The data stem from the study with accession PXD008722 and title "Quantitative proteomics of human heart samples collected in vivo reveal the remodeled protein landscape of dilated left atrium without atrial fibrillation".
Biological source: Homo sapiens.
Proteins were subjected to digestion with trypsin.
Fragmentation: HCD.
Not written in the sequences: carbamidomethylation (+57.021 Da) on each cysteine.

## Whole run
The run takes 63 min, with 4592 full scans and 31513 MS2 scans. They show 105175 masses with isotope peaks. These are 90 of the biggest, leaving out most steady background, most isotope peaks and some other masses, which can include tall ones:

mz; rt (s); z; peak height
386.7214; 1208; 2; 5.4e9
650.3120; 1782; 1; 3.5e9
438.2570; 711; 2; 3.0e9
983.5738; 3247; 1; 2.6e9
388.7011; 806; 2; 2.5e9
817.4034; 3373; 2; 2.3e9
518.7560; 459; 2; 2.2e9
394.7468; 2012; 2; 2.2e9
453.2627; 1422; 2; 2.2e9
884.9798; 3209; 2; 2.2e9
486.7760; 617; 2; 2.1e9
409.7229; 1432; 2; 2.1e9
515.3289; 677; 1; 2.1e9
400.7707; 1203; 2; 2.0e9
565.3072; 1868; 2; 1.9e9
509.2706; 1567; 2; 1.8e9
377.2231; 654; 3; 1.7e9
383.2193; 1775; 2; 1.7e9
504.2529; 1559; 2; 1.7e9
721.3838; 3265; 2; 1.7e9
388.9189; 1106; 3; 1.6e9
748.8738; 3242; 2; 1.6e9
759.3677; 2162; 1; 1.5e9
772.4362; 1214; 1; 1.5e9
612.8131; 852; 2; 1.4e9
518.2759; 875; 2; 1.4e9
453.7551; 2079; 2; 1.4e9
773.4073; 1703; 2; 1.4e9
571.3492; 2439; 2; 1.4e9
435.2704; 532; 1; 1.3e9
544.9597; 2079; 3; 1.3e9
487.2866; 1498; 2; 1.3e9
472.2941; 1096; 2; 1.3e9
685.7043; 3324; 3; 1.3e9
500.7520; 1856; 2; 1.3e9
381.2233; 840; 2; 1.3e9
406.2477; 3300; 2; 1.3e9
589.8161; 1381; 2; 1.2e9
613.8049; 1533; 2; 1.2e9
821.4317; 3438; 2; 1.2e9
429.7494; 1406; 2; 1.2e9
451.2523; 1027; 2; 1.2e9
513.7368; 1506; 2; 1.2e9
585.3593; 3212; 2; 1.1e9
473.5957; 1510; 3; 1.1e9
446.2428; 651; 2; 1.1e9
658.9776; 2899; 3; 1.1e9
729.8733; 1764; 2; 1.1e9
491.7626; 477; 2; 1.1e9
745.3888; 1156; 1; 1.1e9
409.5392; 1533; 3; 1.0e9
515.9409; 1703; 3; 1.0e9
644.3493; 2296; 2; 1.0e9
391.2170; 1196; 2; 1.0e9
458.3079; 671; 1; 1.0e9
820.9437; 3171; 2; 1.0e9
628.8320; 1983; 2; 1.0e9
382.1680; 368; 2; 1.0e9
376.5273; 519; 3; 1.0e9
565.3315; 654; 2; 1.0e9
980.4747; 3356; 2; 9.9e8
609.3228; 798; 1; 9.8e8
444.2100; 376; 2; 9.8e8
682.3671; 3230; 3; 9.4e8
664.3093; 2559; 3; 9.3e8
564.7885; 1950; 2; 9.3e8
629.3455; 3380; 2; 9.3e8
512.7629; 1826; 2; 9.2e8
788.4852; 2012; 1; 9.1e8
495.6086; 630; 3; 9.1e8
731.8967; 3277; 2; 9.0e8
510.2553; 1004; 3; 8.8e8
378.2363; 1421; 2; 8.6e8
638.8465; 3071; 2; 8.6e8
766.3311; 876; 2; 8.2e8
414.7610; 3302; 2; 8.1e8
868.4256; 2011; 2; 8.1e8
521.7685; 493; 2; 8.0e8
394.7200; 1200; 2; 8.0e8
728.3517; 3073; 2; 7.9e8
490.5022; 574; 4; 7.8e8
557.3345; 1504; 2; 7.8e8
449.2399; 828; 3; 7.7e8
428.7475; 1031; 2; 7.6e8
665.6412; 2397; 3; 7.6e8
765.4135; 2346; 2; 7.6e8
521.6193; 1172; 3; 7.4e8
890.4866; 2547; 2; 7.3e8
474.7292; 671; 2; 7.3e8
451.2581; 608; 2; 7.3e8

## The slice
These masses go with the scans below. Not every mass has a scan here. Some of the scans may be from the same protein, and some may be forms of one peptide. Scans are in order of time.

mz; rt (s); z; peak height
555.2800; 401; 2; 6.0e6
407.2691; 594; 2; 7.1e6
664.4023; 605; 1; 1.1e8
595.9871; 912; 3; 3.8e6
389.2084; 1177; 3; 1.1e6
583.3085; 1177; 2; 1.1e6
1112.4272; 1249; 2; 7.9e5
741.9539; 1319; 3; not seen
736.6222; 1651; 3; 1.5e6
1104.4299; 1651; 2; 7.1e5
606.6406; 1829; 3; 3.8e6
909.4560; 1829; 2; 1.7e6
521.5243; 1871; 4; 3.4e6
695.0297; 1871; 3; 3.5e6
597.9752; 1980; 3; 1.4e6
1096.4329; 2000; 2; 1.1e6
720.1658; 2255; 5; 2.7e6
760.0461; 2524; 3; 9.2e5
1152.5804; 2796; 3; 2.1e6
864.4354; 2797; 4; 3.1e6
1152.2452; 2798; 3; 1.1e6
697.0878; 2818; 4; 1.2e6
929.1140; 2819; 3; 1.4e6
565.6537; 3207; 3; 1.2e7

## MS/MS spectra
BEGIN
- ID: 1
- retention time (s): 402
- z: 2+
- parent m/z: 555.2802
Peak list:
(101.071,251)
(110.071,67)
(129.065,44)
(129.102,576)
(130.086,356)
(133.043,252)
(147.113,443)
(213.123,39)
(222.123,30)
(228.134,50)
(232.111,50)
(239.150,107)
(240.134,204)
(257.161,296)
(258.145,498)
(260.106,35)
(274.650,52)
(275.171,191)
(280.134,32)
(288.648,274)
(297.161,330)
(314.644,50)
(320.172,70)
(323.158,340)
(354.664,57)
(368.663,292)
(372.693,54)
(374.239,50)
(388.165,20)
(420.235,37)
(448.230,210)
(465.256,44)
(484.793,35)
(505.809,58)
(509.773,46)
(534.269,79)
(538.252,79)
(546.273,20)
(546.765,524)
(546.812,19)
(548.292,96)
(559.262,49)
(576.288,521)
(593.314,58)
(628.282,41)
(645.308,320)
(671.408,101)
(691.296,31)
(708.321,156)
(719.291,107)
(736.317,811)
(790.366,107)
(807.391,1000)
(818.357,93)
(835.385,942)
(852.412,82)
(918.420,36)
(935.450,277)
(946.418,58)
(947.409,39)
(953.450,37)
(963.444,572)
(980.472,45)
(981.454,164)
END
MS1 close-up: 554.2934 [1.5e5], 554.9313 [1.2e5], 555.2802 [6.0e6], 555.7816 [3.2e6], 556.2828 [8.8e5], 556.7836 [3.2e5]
Possible identities:
#1 RYQQCVQK (confidence 99%)
Peak assignments:
| m/z | ion |
|---|---|
| 101.071 | Imm-Q |
| 129.102 | y1-H2O |
| 130.086 | y1-NH3 |
| 133.043 | Imm-C(cam) |
| 147.113 | y1 |
| 228.134 | internal VQ |
| 232.111 | internal CV-CO |
| 257.161 | y2-H2O |
| 258.145 | y2-NH3 |
| 260.106 | internal CV |
| 275.171 | y2 |
| 280.134 | b4-NH3²⁺ |
| 288.648 | b4²⁺ |
| 320.172 | b2 |
| 323.158 | y5-NH3²⁺ |
| 368.663 | b5²⁺ |
| 374.239 | y3 |
| 388.165 | internal QCV |
| 420.235 | a3 |
| 448.230 | b3 |
| 534.269 | y4 |
| 546.273 | p-H2O²⁺ |
| 546.765 | p-NH3²⁺ |
| 548.292 | a4 |
| 559.262 | b4-NH3 |
| 576.288 | b4 |
| 708.321 | a5 |
| 719.291 | b5-NH3 |
| 736.317 | b5 |
| 807.391 | a6 |
| 818.357 | b6-NH3 |
| 835.385 | b6 |
| 935.450 | a7 |
| 946.418 | b7-NH3 |
| 953.450 | y7 |
| 963.444 | b7 |

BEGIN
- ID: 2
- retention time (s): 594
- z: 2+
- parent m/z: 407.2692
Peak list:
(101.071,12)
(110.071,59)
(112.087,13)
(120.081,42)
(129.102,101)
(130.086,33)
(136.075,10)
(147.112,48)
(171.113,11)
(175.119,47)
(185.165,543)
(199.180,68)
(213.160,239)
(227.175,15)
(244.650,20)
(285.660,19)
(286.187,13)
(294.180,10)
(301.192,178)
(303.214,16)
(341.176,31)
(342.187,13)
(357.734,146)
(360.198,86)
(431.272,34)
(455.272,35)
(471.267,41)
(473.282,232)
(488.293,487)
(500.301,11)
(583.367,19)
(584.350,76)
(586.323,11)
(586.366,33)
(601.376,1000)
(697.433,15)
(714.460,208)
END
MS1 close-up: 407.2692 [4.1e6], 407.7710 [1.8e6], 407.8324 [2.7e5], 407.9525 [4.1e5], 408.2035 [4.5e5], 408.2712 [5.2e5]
Possible identities:
#1 VLLGQRK (confidence 95%)
#2 VIIGQRK (confidence 5%)
Peak assignments (first sequence):
| m/z | ion |
|---|---|
| 101.071 | Imm-Q |
| 112.087 | Imm-R-NH3 |
| 129.102 | y1-H2O |
| 130.086 | y1-NH3 |
| 147.112 | y1 |
| 171.113 | internal LG |
| 185.165 | a2 |
| 199.180 | internal LL-CO |
| 213.160 | b2 |
| 227.175 | internal LL |
| 244.650 | y4²⁺ |
| 286.187 | y2-NH3 |
| 301.192 | y5²⁺ |
| 303.214 | y2 |
| 342.187 | internal GQR |
| 357.734 | y6²⁺ |
| 431.272 | y3 |
| 455.272 | internal LGQR |
| 471.267 | y4-NH3 |
| 488.293 | y4 |
| 584.350 | y5-NH3 |
| 601.376 | y5 |
| 697.433 | y6-NH3 |
| 714.460 | y6 |

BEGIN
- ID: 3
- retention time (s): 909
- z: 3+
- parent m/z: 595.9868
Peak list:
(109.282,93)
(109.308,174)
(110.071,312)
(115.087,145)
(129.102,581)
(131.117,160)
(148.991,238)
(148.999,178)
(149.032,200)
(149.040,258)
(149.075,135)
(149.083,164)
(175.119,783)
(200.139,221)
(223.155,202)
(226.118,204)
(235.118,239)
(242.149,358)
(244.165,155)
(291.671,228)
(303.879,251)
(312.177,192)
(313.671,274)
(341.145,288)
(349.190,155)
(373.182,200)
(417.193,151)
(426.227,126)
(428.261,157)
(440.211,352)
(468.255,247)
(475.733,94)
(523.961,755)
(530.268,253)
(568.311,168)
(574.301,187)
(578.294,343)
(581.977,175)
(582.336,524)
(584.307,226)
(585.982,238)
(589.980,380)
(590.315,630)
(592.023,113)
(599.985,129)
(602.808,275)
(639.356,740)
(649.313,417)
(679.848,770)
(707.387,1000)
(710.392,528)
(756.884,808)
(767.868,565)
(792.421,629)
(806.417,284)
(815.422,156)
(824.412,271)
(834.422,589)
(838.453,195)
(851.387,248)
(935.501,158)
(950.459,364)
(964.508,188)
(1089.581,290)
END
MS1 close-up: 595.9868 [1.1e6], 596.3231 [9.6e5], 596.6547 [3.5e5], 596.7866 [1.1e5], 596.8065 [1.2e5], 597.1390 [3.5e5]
Possible identities:
#1 SERPRAPGPQAGPGPGVR (confidence 99%)
Peak assignments:
| m/z | ion |
|---|---|
| 175.119 | y1 |
| 226.118 | internal PQ |
| 291.671 | y6²⁺ |
| 313.671 | b5²⁺ |
| 349.190 | b6²⁺ |
| 373.182 | b3 |
| 426.227 | b8²⁺ |
| 428.261 | y4 |
| 468.255 | y10²⁺ |
| 523.961 | y16³⁺ |
| 530.268 | b10-NH3²⁺ |
| 574.301 | b11²⁺ |
| 582.336 | y6 |
| 589.980 | p-H2O³⁺ |
| 590.315 | p-NH3³⁺ |
| 602.808 | b12²⁺ |
| 639.356 | y7 |
| 679.848 | b14²⁺ |
| 707.387 | y15²⁺ |
| 710.392 | y8 |
| 756.884 | b16²⁺ |
| 806.417 | b17²⁺ |
| 834.422 | b8-NH3 |
| 838.453 | y9 |
| 935.501 | y10 |
| 1089.581 | y12 |

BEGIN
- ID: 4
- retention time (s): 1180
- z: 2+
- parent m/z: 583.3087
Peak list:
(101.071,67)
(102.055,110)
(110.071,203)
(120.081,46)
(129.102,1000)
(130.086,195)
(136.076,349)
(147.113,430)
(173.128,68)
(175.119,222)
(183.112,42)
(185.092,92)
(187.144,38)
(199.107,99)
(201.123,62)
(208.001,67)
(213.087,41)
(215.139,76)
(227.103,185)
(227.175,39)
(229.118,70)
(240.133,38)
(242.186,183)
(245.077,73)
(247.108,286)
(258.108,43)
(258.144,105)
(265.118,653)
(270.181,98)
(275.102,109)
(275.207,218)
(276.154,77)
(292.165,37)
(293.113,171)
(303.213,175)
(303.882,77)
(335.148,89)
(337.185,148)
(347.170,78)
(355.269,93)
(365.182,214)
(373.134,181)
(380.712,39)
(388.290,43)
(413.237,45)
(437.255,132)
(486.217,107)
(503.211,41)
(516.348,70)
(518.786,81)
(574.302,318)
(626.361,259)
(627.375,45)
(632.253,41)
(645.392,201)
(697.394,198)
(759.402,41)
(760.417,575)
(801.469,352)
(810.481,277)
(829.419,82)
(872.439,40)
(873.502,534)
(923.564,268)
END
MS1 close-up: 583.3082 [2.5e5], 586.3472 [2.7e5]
Possible identities:
#1 EYLDEQIKK (confidence 99%)
Peak assignments:
| m/z | ion |
|---|---|
| 101.071 | Imm-Q |
| 102.055 | a1 |
| 129.102 | y1-H2O |
| 130.086 | y1-NH3 |
| 136.076 | Imm-Y |
| 147.113 | y1 |
| 201.123 | internal LD-CO |
| 229.118 | internal LD |
| 242.186 | internal IK |
| 245.077 | internal DE |
| 258.108 | internal EQ |
| 265.118 | a2 |
| 275.102 | b2-H2O |
| 275.207 | y2 |
| 293.113 | b2 |
| 373.134 | internal DEQ |
| 380.712 | y6²⁺ |
| 388.290 | y3 |
| 437.255 | y7²⁺ |
| 486.217 | internal LDEQ |
| 503.211 | b4-H2O |
| 516.348 | y4 |
| 518.786 | y8²⁺ |
| 574.302 | p-H2O²⁺ |
| 627.375 | y5-H2O |
| 632.253 | b5-H2O |
| 645.392 | y5 |
| 760.417 | y6 |
| 873.502 | y7 |

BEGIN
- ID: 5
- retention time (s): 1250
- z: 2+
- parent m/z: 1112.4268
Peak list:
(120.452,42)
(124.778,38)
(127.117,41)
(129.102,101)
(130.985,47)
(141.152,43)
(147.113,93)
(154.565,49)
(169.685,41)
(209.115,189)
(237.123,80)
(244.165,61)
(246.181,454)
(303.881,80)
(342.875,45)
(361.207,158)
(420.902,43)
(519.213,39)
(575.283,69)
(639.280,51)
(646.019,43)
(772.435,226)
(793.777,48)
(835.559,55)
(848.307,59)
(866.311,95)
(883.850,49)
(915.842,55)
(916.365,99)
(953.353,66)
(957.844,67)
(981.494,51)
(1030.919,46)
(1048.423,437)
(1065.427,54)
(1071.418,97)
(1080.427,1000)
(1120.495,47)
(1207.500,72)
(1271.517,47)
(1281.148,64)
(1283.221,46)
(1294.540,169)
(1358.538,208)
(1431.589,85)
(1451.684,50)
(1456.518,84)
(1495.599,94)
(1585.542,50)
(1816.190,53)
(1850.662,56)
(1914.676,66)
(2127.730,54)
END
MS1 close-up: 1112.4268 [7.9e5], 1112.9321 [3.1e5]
Possible identities:
#1 TYEGM(+15.99)MHSSCQQEM(+15.99)MDVK (confidence 35%)
#2 TYEGM(+15.99)MHSSCQQEMM(+15.99)DVK (confidence 25%)
#3 TYEGMM(+15.99)HSSCQQEM(+15.99)MDVK (confidence 20%)
#4 TYEGMM(+15.99)HSSCQQEMM(+15.99)DVK (confidence 15%)
Peak assignments (first sequence):
| m/z | ion |
|---|---|
| 129.102 | y1-H2O |
| 147.113 | y1 |
| 237.123 | a2 |
| 246.181 | y2 |
| 361.207 | y3 |
| 575.283 | y5-CH4SO |
| 639.280 | y5 |
| 848.307 | b7-H2O |
| 866.311 | b7 |
| 883.850 | y15-CH4SO²⁺ |
| 915.842 | y15²⁺ |
| 953.353 | b8 |
| 1080.427 | p-CH4SO²⁺ |
| 1207.500 | y10-CH4SO |
| 1271.517 | y10 |
| 1294.540 | y11-CH4SO |
| 1358.538 | y11 |
| 1431.589 | y12-CH4SO |
| 1456.518 | b12 |
| 1495.599 | y12 |
| 1585.542 | b13 |
| 1914.676 | b16-CH4SO |

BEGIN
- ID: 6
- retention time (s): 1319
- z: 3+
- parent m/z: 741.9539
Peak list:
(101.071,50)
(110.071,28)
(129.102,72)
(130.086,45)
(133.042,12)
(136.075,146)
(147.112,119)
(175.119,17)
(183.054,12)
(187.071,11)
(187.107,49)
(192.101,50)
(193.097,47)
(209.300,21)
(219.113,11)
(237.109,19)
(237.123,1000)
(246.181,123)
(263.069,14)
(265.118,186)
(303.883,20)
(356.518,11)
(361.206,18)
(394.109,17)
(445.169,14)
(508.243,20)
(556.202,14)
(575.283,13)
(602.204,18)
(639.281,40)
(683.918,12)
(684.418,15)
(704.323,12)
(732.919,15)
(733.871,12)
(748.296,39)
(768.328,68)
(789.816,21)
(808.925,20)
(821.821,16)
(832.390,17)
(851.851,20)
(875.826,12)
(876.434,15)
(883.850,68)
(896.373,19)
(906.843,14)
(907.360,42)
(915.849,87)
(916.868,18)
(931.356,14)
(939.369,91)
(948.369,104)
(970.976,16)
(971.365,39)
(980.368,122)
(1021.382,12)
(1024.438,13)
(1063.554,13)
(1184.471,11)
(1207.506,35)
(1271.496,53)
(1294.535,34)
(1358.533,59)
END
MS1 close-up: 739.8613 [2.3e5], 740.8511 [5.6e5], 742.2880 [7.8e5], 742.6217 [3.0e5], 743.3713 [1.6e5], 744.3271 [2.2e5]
Possible identities:
#1 TYEGMM(+15.99)HSSCQQEMM(+15.99)DVK (confidence 70%)
#2 TYEGM(+15.99)MHSSCQQEMM(+15.99)DVK (confidence 20%)
#3 TYEGMM(+15.99)HSSCQQEM(+15.99)MDVK (confidence 5%)
Peak assignments (first sequence):
| m/z | ion |
|---|---|
| 101.071 | Imm-Q |
| 110.071 | Imm-H |
| 129.102 | y1-H2O |
| 130.086 | y1-NH3 |
| 133.042 | Imm-C(cam) |
| 136.075 | Imm-Y |
| 147.112 | y1 |
| 187.071 | internal EG |
| 237.123 | a2 |
| 246.181 | y2 |
| 263.069 | internal M(+15.99)D |
| 265.118 | b2 |
| 361.206 | y3 |
| 394.109 | internal MM(+15.99)D |
| 508.243 | y4 |
| 575.283 | y5-CH4SO |
| 639.281 | y5 |
| 704.323 | y6-CH4SO |
| 748.296 | y12²⁺ |
| 768.328 | y6 |
| 789.816 | y13-CH4SO²⁺ |
| 821.821 | y13²⁺ |
| 883.850 | y15-CH4SO²⁺ |
| 896.373 | y7 |
| 906.843 | y15-H2O²⁺ |
| 915.849 | y15²⁺ |
| 948.369 | y16-CH4SO²⁺ |
| 971.365 | y16-H2O²⁺ |
| 980.368 | y16²⁺ |
| 1024.438 | y8 |
| 1184.471 | y9 |
| 1207.506 | y10-CH4SO |
| 1271.496 | y10 |
| 1294.535 | y11-CH4SO |
| 1358.533 | y11 |

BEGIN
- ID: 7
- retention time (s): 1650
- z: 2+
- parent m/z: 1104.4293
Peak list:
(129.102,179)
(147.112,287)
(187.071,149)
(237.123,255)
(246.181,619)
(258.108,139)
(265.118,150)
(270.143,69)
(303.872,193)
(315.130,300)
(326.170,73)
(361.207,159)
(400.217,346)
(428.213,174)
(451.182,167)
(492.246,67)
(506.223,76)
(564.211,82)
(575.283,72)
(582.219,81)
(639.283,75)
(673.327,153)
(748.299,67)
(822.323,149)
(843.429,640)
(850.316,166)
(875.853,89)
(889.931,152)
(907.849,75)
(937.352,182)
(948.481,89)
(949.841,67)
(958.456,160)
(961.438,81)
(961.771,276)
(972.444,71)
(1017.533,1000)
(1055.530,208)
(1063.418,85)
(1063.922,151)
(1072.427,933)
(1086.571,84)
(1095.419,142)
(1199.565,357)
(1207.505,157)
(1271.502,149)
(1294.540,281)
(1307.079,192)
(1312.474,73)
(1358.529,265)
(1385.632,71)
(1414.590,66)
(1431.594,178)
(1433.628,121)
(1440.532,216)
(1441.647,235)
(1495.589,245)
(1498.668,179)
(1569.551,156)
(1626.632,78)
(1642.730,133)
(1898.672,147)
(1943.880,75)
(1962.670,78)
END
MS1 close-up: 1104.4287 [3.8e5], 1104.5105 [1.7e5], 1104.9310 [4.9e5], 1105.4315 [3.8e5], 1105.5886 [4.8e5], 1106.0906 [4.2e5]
Possible identities:
#1 TYEGMMHSSCQQEM(+15.99)MDVK (confidence 95%)
Peak assignments:
| m/z | ion |
|---|---|
| 129.102 | y1-H2O |
| 147.112 | y1 |
| 237.123 | a2 |
| 246.181 | y2 |
| 265.118 | b2 |
| 361.207 | y3 |
| 451.182 | b4 |
| 492.246 | y4 |
| 564.211 | b5-H2O |
| 575.283 | y5-CH4SO |
| 582.219 | b5 |
| 639.283 | y5 |
| 748.299 | y12²⁺ |
| 822.323 | a7 |
| 850.316 | b7 |
| 875.853 | y15-CH4SO²⁺ |
| 907.849 | y15²⁺ |
| 937.352 | b8 |
| 1072.427 | p-CH4SO²⁺ |
| 1095.419 | p-H2O²⁺ |
| 1207.505 | y10-CH4SO |
| 1271.502 | y10 |
| 1294.540 | y11-CH4SO |
| 1312.474 | b11 |
| 1358.529 | y11 |
| 1431.594 | y12-CH4SO |
| 1440.532 | b12 |
| 1495.589 | y12 |
| 1626.632 | y13 |
| 1898.672 | b16-CH4SO |
| 1962.670 | b16 |

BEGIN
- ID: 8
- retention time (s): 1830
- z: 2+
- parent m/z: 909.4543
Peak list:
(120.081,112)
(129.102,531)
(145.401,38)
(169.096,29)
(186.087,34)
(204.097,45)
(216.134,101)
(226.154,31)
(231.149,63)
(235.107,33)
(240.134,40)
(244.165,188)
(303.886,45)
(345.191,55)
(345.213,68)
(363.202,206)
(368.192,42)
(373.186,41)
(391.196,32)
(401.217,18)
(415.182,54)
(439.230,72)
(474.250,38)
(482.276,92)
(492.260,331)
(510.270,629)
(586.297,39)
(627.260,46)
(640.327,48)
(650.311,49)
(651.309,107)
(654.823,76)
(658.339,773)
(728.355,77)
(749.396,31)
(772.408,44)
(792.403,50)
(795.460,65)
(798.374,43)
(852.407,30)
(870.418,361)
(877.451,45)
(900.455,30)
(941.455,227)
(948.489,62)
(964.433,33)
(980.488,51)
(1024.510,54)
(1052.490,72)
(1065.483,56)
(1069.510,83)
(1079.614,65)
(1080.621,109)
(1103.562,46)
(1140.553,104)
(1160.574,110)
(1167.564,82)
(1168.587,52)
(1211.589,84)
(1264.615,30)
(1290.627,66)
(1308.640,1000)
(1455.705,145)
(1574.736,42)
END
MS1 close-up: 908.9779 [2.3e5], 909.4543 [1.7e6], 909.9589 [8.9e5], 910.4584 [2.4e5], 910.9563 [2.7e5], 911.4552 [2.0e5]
Possible identities:
#1 FSKFPAAQAPDPSETPK (confidence 99%)
Peak assignments:
| m/z | ion |
|---|---|
| 120.081 | Imm-F |
| 129.102 | y1-H2O |
| 169.096 | internal PA |
| 216.134 | internal SK |
| 226.154 | y2-H2O |
| 235.107 | b2 |
| 240.134 | internal PAA |
| 244.165 | y2 |
| 345.191 | b3-H2O |
| 345.213 | y3 |
| 363.202 | b3 |
| 368.192 | internal PAAQ |
| 415.182 | internal PSET |
| 439.230 | b8²⁺ |
| 474.250 | y4 |
| 482.276 | a4 |
| 492.260 | b4-H2O |
| 510.270 | b4 |
| 627.260 | internal PDPSET |
| 640.327 | y6-H2O |
| 654.823 | y13²⁺ |
| 658.339 | y6 |
| 728.355 | y14²⁺ |
| 749.396 | b7 |
| 792.403 | y15²⁺ |
| 852.407 | y8-H2O |
| 870.418 | y8 |
| 877.451 | b8 |
| 900.455 | p-H2O²⁺ |
| 941.455 | y9 |
| 948.489 | b9 |
| 1052.490 | y10-NH3 |
| 1069.510 | y10 |
| 1140.553 | y11 |
| 1160.574 | b11 |
| 1211.589 | y12 |
| 1290.627 | y13-H2O |
| 1308.640 | y13 |
| 1455.705 | y14 |
| 1574.736 | b15 |

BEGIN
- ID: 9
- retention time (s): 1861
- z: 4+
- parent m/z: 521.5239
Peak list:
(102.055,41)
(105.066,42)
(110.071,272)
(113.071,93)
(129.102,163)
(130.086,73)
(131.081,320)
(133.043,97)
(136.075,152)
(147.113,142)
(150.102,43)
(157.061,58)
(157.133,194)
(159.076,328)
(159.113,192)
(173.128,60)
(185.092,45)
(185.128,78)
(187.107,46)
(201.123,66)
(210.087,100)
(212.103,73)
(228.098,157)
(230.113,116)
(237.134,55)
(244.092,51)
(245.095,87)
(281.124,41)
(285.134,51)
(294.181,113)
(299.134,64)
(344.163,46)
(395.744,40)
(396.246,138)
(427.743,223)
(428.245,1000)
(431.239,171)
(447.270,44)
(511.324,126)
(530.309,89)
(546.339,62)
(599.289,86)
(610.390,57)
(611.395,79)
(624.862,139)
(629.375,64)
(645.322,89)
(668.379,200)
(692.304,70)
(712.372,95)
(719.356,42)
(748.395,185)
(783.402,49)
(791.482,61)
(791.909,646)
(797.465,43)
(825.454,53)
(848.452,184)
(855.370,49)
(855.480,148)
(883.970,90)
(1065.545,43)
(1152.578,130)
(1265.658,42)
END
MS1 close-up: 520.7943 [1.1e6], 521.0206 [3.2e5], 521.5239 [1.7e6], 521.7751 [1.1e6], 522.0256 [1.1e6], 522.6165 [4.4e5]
Possible identities:
#1 ASSAALSCSPRPTPAVVHFK (confidence 99%)
Peak assignments:
| m/z | ion |
|---|---|
| 110.071 | Imm-H |
| 129.102 | y1-H2O |
| 130.086 | y1-NH3 |
| 131.081 | a2 |
| 133.043 | Imm-C(cam) |
| 147.113 | y1 |
| 157.133 | internal AL-CO |
| 159.076 | b2 |
| 173.128 | internal LS-CO |
| 185.092 | internal SP |
| 185.128 | internal AL |
| 201.123 | internal LS |
| 212.103 | internal SAA-H2O |
| 228.098 | b3-H2O |
| 230.113 | internal SAA |
| 237.134 | internal VH |
| 285.134 | internal HF |
| 294.181 | y2 |
| 299.134 | b4-H2O |
| 431.239 | y3 |
| 530.309 | y4 |
| 624.862 | y11²⁺ |
| 629.375 | y5 |
| 668.379 | y12²⁺ |
| 748.395 | y13²⁺ |
| 783.402 | y14-NH3²⁺ |
| 791.909 | y14²⁺ |
| 797.465 | y7 |
| 848.452 | y15²⁺ |
| 883.970 | y16²⁺ |

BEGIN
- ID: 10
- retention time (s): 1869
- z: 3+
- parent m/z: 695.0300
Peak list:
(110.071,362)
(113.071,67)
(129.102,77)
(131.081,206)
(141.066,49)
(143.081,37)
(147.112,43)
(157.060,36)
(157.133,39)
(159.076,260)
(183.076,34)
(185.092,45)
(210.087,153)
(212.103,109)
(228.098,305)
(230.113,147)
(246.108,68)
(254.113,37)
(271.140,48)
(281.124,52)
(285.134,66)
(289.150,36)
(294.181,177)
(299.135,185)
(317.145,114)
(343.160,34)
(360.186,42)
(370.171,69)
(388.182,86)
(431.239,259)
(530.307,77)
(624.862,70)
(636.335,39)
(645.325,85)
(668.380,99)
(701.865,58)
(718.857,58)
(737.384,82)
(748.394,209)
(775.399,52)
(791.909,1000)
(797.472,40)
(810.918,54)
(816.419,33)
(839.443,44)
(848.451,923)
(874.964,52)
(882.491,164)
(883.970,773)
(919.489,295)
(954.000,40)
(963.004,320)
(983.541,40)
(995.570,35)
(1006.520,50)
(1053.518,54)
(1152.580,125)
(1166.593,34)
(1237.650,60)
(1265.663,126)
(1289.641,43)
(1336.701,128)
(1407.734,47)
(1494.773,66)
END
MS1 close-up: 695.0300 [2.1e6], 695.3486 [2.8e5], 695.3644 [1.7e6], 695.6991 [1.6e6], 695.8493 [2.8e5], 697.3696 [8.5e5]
Same neutral mass as scan 9, at another charge and at about the same time. The peaks in common include that scan's y4, y7, y11²⁺, y12²⁺, y13²⁺, y14²⁺, y15²⁺ and y16²⁺.
Possible identities:
#1 ASSAALSCSPRPTPAVVHFK (confidence 99%)
Peak assignments:
| m/z | ion |
|---|---|
| 110.071 | Imm-H |
| 129.102 | y1-H2O |
| 131.081 | a2 |
| 141.066 | b2-H2O |
| 143.081 | internal AA |
| 147.112 | y1 |
| 159.076 | b2 |
| 185.092 | internal SP |
| 212.103 | internal SAA-H2O |
| 228.098 | b3-H2O |
| 230.113 | internal SAA |
| 246.108 | b3 |
| 285.134 | internal HF |
| 289.150 | a4 |
| 294.181 | y2 |
| 299.135 | b4-H2O |
| 317.145 | b4 |
| 360.186 | a5 |
| 370.171 | b5-H2O |
| 388.182 | b5 |
| 431.239 | y3 |
| 530.307 | y4 |
| 624.862 | y11²⁺ |
| 668.380 | y12²⁺ |
| 748.394 | y13²⁺ |
| 791.909 | y14²⁺ |
| 797.472 | y7 |
| 839.443 | y15-H2O²⁺ |
| 848.451 | y15²⁺ |
| 874.964 | y16-H2O²⁺ |
| 883.970 | y16²⁺ |
| 919.489 | y17²⁺ |
| 954.000 | y18-H2O²⁺ |
| 963.004 | y18²⁺ |
| 995.570 | y9 |
| 1006.520 | y19²⁺ |

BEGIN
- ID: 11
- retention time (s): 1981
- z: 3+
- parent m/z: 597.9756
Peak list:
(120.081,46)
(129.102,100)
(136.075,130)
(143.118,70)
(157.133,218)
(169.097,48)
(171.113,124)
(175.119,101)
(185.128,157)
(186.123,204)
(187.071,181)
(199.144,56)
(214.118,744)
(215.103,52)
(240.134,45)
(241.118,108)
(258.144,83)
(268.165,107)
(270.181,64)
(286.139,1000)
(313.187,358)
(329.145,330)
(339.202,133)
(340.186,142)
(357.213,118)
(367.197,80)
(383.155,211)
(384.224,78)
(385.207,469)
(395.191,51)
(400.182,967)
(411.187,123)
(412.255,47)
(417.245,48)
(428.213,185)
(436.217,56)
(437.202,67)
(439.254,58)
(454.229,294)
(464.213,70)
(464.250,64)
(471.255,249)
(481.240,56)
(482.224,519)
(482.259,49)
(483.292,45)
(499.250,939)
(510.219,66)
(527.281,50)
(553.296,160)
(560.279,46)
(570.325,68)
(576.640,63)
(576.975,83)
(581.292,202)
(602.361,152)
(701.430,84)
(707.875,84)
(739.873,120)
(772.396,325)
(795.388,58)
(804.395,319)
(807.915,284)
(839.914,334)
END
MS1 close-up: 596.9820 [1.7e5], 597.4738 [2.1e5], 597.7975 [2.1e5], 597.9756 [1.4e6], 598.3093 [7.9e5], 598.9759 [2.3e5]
Possible identities:
#1 LAEMDRDLM(+15.99)VGKLER (confidence 60%)
#2 LAEM(+15.99)DRDLMVGKLER (confidence 30%)
Peak assignments (first sequence):
| m/z | ion |
|---|---|
| 157.133 | a2 |
| 175.119 | y1 |
| 185.128 | b2 |
| 417.245 | y3 |
| 464.213 | b8-NH3²⁺ |
| 560.279 | y14³⁺ |
| 576.640 | p-CH4SO³⁺ |
| 576.975 | p-CH4SO³⁺ 13C |
| 602.361 | y5 |
| 701.430 | y6 |
| 707.875 | y12-CH4SO²⁺ |
| 739.873 | y12²⁺ |
| 772.396 | y13-CH4SO²⁺ |
| 795.388 | y13-H2O²⁺ |
| 804.395 | y13²⁺ |
| 807.915 | y14-CH4SO²⁺ |
| 839.914 | y14²⁺ |

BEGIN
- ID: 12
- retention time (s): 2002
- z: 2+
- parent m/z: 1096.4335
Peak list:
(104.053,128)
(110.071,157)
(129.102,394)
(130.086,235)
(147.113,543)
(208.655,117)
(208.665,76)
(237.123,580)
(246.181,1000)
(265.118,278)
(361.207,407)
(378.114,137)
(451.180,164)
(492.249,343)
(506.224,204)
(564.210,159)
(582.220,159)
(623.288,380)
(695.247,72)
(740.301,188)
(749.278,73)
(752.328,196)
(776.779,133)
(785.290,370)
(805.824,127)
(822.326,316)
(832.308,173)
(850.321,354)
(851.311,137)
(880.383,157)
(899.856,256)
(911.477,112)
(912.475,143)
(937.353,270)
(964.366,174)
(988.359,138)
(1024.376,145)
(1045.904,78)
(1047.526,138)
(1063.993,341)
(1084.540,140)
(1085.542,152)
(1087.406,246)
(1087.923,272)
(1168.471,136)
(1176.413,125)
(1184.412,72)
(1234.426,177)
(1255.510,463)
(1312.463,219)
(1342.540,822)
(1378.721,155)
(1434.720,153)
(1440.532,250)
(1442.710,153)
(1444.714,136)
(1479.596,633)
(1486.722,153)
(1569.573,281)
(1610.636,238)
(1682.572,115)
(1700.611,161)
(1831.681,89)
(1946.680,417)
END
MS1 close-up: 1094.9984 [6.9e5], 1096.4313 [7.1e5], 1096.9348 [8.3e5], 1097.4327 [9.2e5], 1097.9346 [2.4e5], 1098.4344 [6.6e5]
Compared with scan 7, the neutral mass is about 15.99 Da lighter. Recurring here: scan 7's b7, b8, b11, b12, y1, y2, y3 and y4. Shifted by that mass: scan 7's b16 to 1946.680, y5 to 623.288, y10 to 1255.510, y11 to 1342.540, y12 to 1479.596.
Possible identities:
#1 TYEGMMHSSCQQEMMDVK (confidence 99%)
Peak assignments:
| m/z | ion |
|---|---|
| 104.053 | Imm-M |
| 110.071 | Imm-H |
| 129.102 | y1-H2O |
| 130.086 | y1-NH3 |
| 147.113 | y1 |
| 237.123 | a2 |
| 246.181 | y2 |
| 265.118 | b2 |
| 361.207 | y3 |
| 378.114 | internal MMD |
| 451.180 | b4 |
| 492.249 | y4 |
| 564.210 | b5-H2O |
| 582.220 | b5 |
| 623.288 | y5 |
| 695.247 | b6-H2O |
| 740.301 | y12²⁺ |
| 752.328 | y6 |
| 776.779 | b13-NH3²⁺ |
| 785.290 | b13²⁺ |
| 805.824 | y13²⁺ |
| 822.326 | a7 |
| 832.308 | b7-H2O |
| 850.321 | b7 |
| 880.383 | y7 |
| 899.856 | y15²⁺ |
| 937.353 | b8 |
| 964.366 | y16²⁺ |
| 1024.376 | b9 |
| 1045.904 | y17²⁺ |
| 1087.923 | p-NH3²⁺ |
| 1168.471 | y9 |
| 1184.412 | b10 |
| 1255.510 | y10 |
| 1312.463 | b11 |
| 1342.540 | y11 |
| 1440.532 | b12 |
| 1479.596 | y12 |
| 1569.573 | b13 |
| 1610.636 | y13 |
| 1700.611 | b14 |
| 1946.680 | b16 |

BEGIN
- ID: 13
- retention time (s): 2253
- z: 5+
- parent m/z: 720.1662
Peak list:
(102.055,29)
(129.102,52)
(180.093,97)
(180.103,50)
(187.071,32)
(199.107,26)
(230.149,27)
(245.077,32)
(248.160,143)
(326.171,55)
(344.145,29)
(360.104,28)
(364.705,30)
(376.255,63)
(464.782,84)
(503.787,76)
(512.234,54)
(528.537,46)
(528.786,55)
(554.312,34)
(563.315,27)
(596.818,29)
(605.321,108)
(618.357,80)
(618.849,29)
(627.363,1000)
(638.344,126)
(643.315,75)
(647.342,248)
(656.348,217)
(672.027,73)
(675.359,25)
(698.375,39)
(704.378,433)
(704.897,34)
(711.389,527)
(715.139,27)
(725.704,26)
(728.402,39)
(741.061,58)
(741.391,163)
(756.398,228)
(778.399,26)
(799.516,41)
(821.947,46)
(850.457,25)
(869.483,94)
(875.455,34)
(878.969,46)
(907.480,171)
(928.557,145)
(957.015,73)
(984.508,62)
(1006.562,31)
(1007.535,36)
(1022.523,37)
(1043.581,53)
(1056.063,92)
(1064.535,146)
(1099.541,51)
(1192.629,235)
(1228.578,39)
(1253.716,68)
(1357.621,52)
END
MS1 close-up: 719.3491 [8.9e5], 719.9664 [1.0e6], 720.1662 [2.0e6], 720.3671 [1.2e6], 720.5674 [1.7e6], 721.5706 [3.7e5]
Possible identities:
#1 GAGRETAILDDEEQPTVGGGPHLGVYPGHRPGLSR isolated at M+1 (confidence 90%)
Peak assignments:
| m/z | ion |
|---|---|
| 102.055 | Imm-E |
| 344.145 | internal LDD |
| 360.104 | internal DDE |
| 605.321 | y18³⁺ |
| 638.344 | y19³⁺ |
| 643.315 | b7 |
| 672.027 | y20³⁺ |
| 704.378 | y21³⁺ |
| 704.897 | y13²⁺ |
| 728.402 | a8 |
| 756.398 | b8 |
| 821.947 | y15²⁺ |
| 850.457 | y16²⁺ |
| 869.483 | b9 |
| 878.969 | y17²⁺ |
| 907.480 | y18²⁺ |
| 957.015 | y19²⁺ |
| 984.508 | b10 |
| 1007.535 | y20²⁺ |
| 1056.063 | y21²⁺ |
| 1099.541 | b11 |
| 1228.578 | b12 |
| 1357.621 | b13 |

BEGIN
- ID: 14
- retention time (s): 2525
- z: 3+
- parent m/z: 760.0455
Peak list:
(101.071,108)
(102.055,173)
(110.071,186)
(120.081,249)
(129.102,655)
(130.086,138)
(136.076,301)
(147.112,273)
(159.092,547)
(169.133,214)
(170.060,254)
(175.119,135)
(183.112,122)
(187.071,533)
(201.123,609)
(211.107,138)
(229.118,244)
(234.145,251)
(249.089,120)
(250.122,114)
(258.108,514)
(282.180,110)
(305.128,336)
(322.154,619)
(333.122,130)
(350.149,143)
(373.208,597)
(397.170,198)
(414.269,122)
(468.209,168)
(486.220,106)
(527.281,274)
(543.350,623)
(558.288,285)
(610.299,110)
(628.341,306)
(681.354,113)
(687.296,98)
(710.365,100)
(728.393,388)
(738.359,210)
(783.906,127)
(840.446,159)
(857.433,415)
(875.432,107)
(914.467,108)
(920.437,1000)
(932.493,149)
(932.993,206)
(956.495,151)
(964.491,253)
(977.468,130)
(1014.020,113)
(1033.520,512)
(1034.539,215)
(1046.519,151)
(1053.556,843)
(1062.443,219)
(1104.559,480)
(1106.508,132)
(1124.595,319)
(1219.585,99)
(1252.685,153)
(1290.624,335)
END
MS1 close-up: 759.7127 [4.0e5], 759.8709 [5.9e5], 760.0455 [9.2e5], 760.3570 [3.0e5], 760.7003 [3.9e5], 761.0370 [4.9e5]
Possible identities:
#1 WYTM(+15.99)LANEKAPVEGIGQPEK isolated at M+1 (confidence 99%)
Peak assignments:
| m/z | ion |
|---|---|
| 101.071 | Imm-Q |
| 102.055 | Imm-E |
| 129.102 | y1-H2O |
| 130.086 | y1-NH3 |
| 136.076 | Imm-Y |
| 147.112 | y1 |
| 159.092 | Imm-W |
| 322.154 | a2 |
| 350.149 | b2 |
| 373.208 | y3 |
| 527.281 | y10²⁺ |
| 558.288 | y5 |
| 728.393 | y7 |
| 783.906 | y15²⁺ |
| 840.446 | y16²⁺ |
| 857.433 | y8 |
| 932.493 | y18-CH4SO²⁺ |
| 932.993 | y18-CH4SO²⁺ 13C |
| 956.495 | y9 |
| 964.491 | y18²⁺ |
| 1053.556 | y10 |
| 1124.595 | y11 |
| 1252.685 | y12 |

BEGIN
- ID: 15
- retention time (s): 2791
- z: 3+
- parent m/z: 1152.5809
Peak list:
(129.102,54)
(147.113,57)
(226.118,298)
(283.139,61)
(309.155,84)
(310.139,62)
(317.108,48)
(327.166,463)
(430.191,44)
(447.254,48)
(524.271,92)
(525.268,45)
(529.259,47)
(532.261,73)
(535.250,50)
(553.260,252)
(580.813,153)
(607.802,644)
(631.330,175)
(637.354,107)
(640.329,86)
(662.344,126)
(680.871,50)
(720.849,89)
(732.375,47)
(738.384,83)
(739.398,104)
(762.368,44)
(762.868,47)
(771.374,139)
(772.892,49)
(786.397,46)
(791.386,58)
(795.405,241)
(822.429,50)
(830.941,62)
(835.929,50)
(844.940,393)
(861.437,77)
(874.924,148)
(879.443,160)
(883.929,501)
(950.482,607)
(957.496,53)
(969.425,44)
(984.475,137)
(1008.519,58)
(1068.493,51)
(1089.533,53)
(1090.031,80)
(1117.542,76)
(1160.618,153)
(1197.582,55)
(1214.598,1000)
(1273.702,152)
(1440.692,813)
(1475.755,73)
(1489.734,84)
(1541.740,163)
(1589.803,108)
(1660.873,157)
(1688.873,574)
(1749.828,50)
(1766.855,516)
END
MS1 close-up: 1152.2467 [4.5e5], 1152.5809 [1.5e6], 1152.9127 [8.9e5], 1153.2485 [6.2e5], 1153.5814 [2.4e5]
Possible identities:
#1 GISHHVTFAPLLSDNVPQTPEPPTQESQSNVK isolated at M+1 (confidence 99%)
Peak assignments:
| m/z | ion |
|---|---|
| 129.102 | y1-H2O |
| 147.113 | y1 |
| 226.118 | internal PQ |
| 309.155 | internal PQT-H2O |
| 317.108 | internal SDN |
| 327.166 | internal PQT |
| 430.191 | internal LSDN |
| 447.254 | y4 |
| 524.271 | b10²⁺ |
| 532.261 | b5 |
| 553.260 | internal PQTPE |
| 580.813 | b11²⁺ |
| 607.802 | y11²⁺ |
| 631.330 | b6 |
| 637.354 | b12²⁺ |
| 640.329 | internal PLLSDN |
| 662.344 | y6 |
| 680.871 | b13²⁺ |
| 720.849 | y13²⁺ |
| 732.375 | b7 |
| 738.384 | b14²⁺ |
| 762.368 | y14-H2O²⁺ |
| 762.868 | y14-H2O²⁺ 13C |
| 771.374 | y14²⁺ |
| 786.397 | b15-H2O²⁺ |
| 791.386 | y7 |
| 795.405 | b15²⁺ |
| 835.929 | b16-H2O²⁺ |
| 844.940 | b16²⁺ |
| 861.437 | b8-H2O |
| 874.924 | y16-H2O²⁺ |
| 879.443 | b8 |
| 883.929 | y16²⁺ |
| 950.482 | b9 |
| 957.496 | b18²⁺ |
| 1117.542 | y10 |
| 1160.618 | b11 |
| 1197.582 | y11-NH3 |
| 1214.598 | y11 |
| 1273.702 | b12 |
| 1440.692 | y13 |
| 1475.755 | b14 |
| 1541.740 | y14 |
| 1589.803 | b15 |
| 1660.873 | a16 |
| 1688.873 | b16 |
| 1749.828 | y16-NH3 |
| 1766.855 | y16 |

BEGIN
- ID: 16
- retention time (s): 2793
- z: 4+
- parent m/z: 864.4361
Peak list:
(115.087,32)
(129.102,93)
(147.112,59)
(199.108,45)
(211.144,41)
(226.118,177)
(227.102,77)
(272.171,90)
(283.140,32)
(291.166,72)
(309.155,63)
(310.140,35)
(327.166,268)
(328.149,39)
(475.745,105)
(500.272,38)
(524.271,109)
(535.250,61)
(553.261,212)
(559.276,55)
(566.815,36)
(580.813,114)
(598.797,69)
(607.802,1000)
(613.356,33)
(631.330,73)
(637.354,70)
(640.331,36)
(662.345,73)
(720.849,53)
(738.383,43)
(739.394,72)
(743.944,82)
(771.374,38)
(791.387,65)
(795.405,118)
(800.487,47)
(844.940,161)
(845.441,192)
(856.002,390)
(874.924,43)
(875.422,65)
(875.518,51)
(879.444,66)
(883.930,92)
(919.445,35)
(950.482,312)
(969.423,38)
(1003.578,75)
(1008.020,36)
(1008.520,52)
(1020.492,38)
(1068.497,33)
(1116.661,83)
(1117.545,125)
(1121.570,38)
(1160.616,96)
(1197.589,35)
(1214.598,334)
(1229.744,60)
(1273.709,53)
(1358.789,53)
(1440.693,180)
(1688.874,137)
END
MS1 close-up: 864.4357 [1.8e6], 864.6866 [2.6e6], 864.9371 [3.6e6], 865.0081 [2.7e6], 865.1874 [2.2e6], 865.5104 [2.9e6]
Possible identities:
#1 GISHHVTFAPLLSDNVPQTPEPPTQESQSNVK (confidence 99%)
Peak assignments:
| m/z | ion |
|---|---|
| 129.102 | y1-H2O |
| 147.112 | y1 |
| 199.108 | internal TP |
| 211.144 | internal PL |
| 226.118 | internal PQ |
| 227.102 | internal PE |
| 309.155 | internal PQT-H2O |
| 310.140 | internal TPE-H2O |
| 327.166 | internal PQT |
| 328.149 | internal TPE |
| 475.745 | b9²⁺ |
| 524.271 | b10²⁺ |
| 553.261 | internal PQTPE |
| 559.276 | y10²⁺ |
| 580.813 | b11²⁺ |
| 598.797 | y11-H2O²⁺ |
| 607.802 | y11²⁺ |
| 631.330 | b6 |
| 637.354 | b12²⁺ |
| 640.331 | internal PLLSDN |
| 662.345 | y6 |
| 720.849 | y13²⁺ |
| 738.383 | b14²⁺ |
| 771.374 | y14²⁺ |
| 791.387 | y7 |
| 795.405 | b15²⁺ |
| 844.940 | b16²⁺ |
| 845.441 | b16²⁺ 13C |
| 874.924 | y16-H2O²⁺ |
| 875.422 | y16-NH3²⁺ |
| 879.444 | b8 |
| 883.930 | y16²⁺ |
| 919.445 | y8 |
| 950.482 | b9 |
| 1008.020 | b19²⁺ |
| 1008.520 | b19²⁺ 13C |
| 1020.492 | y9 |
| 1117.545 | y10 |
| 1160.616 | b11 |
| 1214.598 | y11 |
| 1273.709 | b12 |
| 1440.693 | y13 |
| 1688.874 | b16 |
Apparently also in the isolation window: ELKELIQKELTIGSK, 2+, precursor 865.01. Ions: y3 291.166, b4 500.272, b5 613.356, y8 875.518, y9 1003.578, y10 1116.661, y11 1229.744, y12 1358.789

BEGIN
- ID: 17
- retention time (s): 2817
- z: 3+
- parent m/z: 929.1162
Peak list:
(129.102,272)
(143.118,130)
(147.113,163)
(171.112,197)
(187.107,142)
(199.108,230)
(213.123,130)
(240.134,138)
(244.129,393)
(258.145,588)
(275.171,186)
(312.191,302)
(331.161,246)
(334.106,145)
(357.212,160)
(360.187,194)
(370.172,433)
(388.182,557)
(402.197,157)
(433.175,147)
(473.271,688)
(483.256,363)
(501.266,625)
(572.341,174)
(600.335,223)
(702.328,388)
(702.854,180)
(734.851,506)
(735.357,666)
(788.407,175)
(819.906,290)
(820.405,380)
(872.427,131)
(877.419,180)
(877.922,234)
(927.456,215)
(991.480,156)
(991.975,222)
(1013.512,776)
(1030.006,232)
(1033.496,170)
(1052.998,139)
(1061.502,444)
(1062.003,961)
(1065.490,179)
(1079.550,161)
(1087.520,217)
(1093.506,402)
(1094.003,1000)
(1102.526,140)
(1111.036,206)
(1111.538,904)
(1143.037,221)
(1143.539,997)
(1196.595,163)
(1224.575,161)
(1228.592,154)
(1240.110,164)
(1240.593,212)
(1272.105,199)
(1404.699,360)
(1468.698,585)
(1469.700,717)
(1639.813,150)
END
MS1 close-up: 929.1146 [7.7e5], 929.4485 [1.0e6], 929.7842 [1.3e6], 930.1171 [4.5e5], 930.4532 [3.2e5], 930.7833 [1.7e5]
Possible identities:
#1 SGVSGIVGM(+15.99)EVDGLPFHNTHAEM(+15.99)IQK (confidence 99%)
Peak assignments:
| m/z | ion |
|---|---|
| 129.102 | y1-H2O |
| 147.113 | y1 |
| 244.129 | b3 |
| 258.145 | y2-NH3 |
| 275.171 | y2 |
| 331.161 | b4 |
| 334.106 | internal GM(+15.99)E |
| 357.212 | internal VSGI |
| 360.187 | a5 |
| 370.172 | b5-H2O |
| 388.182 | b5 |
| 433.175 | internal VGM(+15.99)E |
| 473.271 | a6 |
| 483.256 | b6-H2O |
| 501.266 | b6 |
| 572.341 | a7 |
| 600.335 | b7 |
| 702.854 | y12-CH4SO²⁺ |
| 734.851 | y12²⁺ |
| 735.357 | y12²⁺ 13C |
| 819.906 | y14²⁺ |
| 820.405 | y14²⁺ 13C |
| 872.427 | y7 |
| 877.419 | y15²⁺ |
| 877.922 | y15²⁺ 13C |
| 991.480 | y17²⁺ |
| 991.975 | y17²⁺ 13C |
| 1052.998 | b21-NH3²⁺ |
| 1061.502 | b21²⁺ |
| 1062.003 | b21²⁺ 13C |
| 1087.520 | y9 |
| 1093.506 | y19²⁺ |
| 1094.003 | y19²⁺ 13C |
| 1111.036 | y20-CH4SO²⁺ |
| 1143.037 | y20²⁺ |
| 1224.575 | y10 |
| 1404.699 | y12-CH4SO |
| 1468.698 | y12 |
| 1469.700 | y12 13C |

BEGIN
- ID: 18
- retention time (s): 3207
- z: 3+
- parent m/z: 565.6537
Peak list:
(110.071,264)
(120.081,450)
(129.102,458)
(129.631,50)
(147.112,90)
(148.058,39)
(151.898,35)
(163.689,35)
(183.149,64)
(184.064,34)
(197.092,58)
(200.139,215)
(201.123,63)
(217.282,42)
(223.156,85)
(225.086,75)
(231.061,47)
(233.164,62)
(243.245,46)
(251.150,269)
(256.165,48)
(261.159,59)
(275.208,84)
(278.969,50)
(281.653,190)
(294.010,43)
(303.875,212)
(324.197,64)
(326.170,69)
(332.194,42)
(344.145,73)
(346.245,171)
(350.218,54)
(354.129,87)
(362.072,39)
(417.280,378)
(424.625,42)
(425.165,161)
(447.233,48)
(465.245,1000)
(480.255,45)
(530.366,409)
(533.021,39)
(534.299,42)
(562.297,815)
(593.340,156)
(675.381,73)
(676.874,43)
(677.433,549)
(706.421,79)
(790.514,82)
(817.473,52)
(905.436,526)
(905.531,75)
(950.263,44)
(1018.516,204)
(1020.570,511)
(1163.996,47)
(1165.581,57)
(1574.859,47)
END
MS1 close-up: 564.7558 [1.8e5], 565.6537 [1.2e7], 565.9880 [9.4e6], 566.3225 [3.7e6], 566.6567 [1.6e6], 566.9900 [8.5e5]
Possible identities:
#1 HLVDPIDDLFLAAKK (confidence 99%)
Peak assignments:
| m/z | ion |
|---|---|
| 110.071 | Imm-H |
| 120.081 | Imm-F |
| 129.102 | y1-H2O |
| 147.112 | y1 |
| 200.139 | internal AK |
| 223.156 | a2 |
| 231.061 | internal DD |
| 233.164 | internal LF-CO |
| 251.150 | b2 |
| 256.165 | internal LAA |
| 261.159 | internal LF |
| 275.208 | y2 |
| 281.653 | b5²⁺ |
| 326.170 | internal DPI |
| 332.194 | internal FLA |
| 344.145 | internal IDD |
| 346.245 | y3 |
| 350.218 | b3 |
| 417.280 | y4 |
| 447.233 | b4-H2O |
| 465.245 | b4 |
| 530.366 | y5 |
| 534.299 | a5 |
| 562.297 | b5 |
| 675.381 | b6 |
| 677.433 | y6 |
| 790.514 | y7 |
| 905.436 | b8 |
| 1018.516 | b9 |
| 1020.570 | y9 |
| 1165.581 | b10 |

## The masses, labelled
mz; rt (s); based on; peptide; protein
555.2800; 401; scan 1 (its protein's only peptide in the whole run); RYQQCVQK; TRIAP1 (rests on one peptide)
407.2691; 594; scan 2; VLLGQRK; TNS2 (or a close relative)
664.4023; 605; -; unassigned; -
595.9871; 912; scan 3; SERPRAPGPQAGPGPGVR; WFS1
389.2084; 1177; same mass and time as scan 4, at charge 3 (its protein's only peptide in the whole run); EYLDEQIKK; KIF13A (rests on one peptide)
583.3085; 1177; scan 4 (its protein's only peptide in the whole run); EYLDEQIKK; KIF13A (rests on one peptide)
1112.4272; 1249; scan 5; TYEGM(+15.99)MHSSCQQEM(+15.99)MDVK (site uncertain); LYPLA1
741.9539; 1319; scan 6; TYEGMM(+15.99)HSSCQQEMM(+15.99)DVK (site uncertain); LYPLA1
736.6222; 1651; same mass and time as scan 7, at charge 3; TYEGMMHSSCQQEM(+15.99)MDVK; LYPLA1
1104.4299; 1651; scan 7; TYEGMMHSSCQQEM(+15.99)MDVK; LYPLA1
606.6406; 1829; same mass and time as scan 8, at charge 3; FSKFPAAQAPDPSETPK; ABLIM1
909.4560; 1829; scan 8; FSKFPAAQAPDPSETPK; ABLIM1
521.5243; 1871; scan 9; ASSAALSCSPRPTPAVVHFK; TNS2
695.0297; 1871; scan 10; ASSAALSCSPRPTPAVVHFK; TNS2
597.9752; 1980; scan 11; LAEMDRDLM(+15.99)VGKLER (site uncertain); LZIC
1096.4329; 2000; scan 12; TYEGMMHSSCQQEMMDVK; LYPLA1
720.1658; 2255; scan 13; GAGRETAILDDEEQPTVGGGPHLGVYPGHRPGLSR isolated at M+1; TNS2
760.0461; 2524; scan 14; WYTM(+15.99)LANEKAPVEGIGQPEK isolated at M+1; SPRYD4
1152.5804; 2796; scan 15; GISHHVTFAPLLSDNVPQTPEPPTQESQSNVK isolated at M+1; TNS2
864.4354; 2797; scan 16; GISHHVTFAPLLSDNVPQTPEPPTQESQSNVK; TNS2
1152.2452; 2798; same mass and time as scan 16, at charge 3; GISHHVTFAPLLSDNVPQTPEPPTQESQSNVK; TNS2
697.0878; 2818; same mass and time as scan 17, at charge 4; SGVSGIVGM(+15.99)EVDGLPFHNTHAEM(+15.99)IQK; DGLUCY
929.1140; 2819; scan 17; SGVSGIVGM(+15.99)EVDGLPFHNTHAEM(+15.99)IQK; DGLUCY
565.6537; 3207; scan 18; HLVDPIDDLFLAAKK; DGLUCY

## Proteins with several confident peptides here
- Scans 2, 9, 10, 13, 15 and 16: 4 peptides of Tensin-2 (TNS2, Q63HR2). These scans cover residues 556-590, 1100-1131, 1298-1317 and 1403-1409 of its 1409 residues. 1 of the peptides could also come from a close relative.
- Scans 17 and 18: 2 peptides of D-glutamate cyclase, mitochondrial (DGLUCY, Q7Z3D6). These scans cover residues 455-469 and 582-607 of its 616 residues.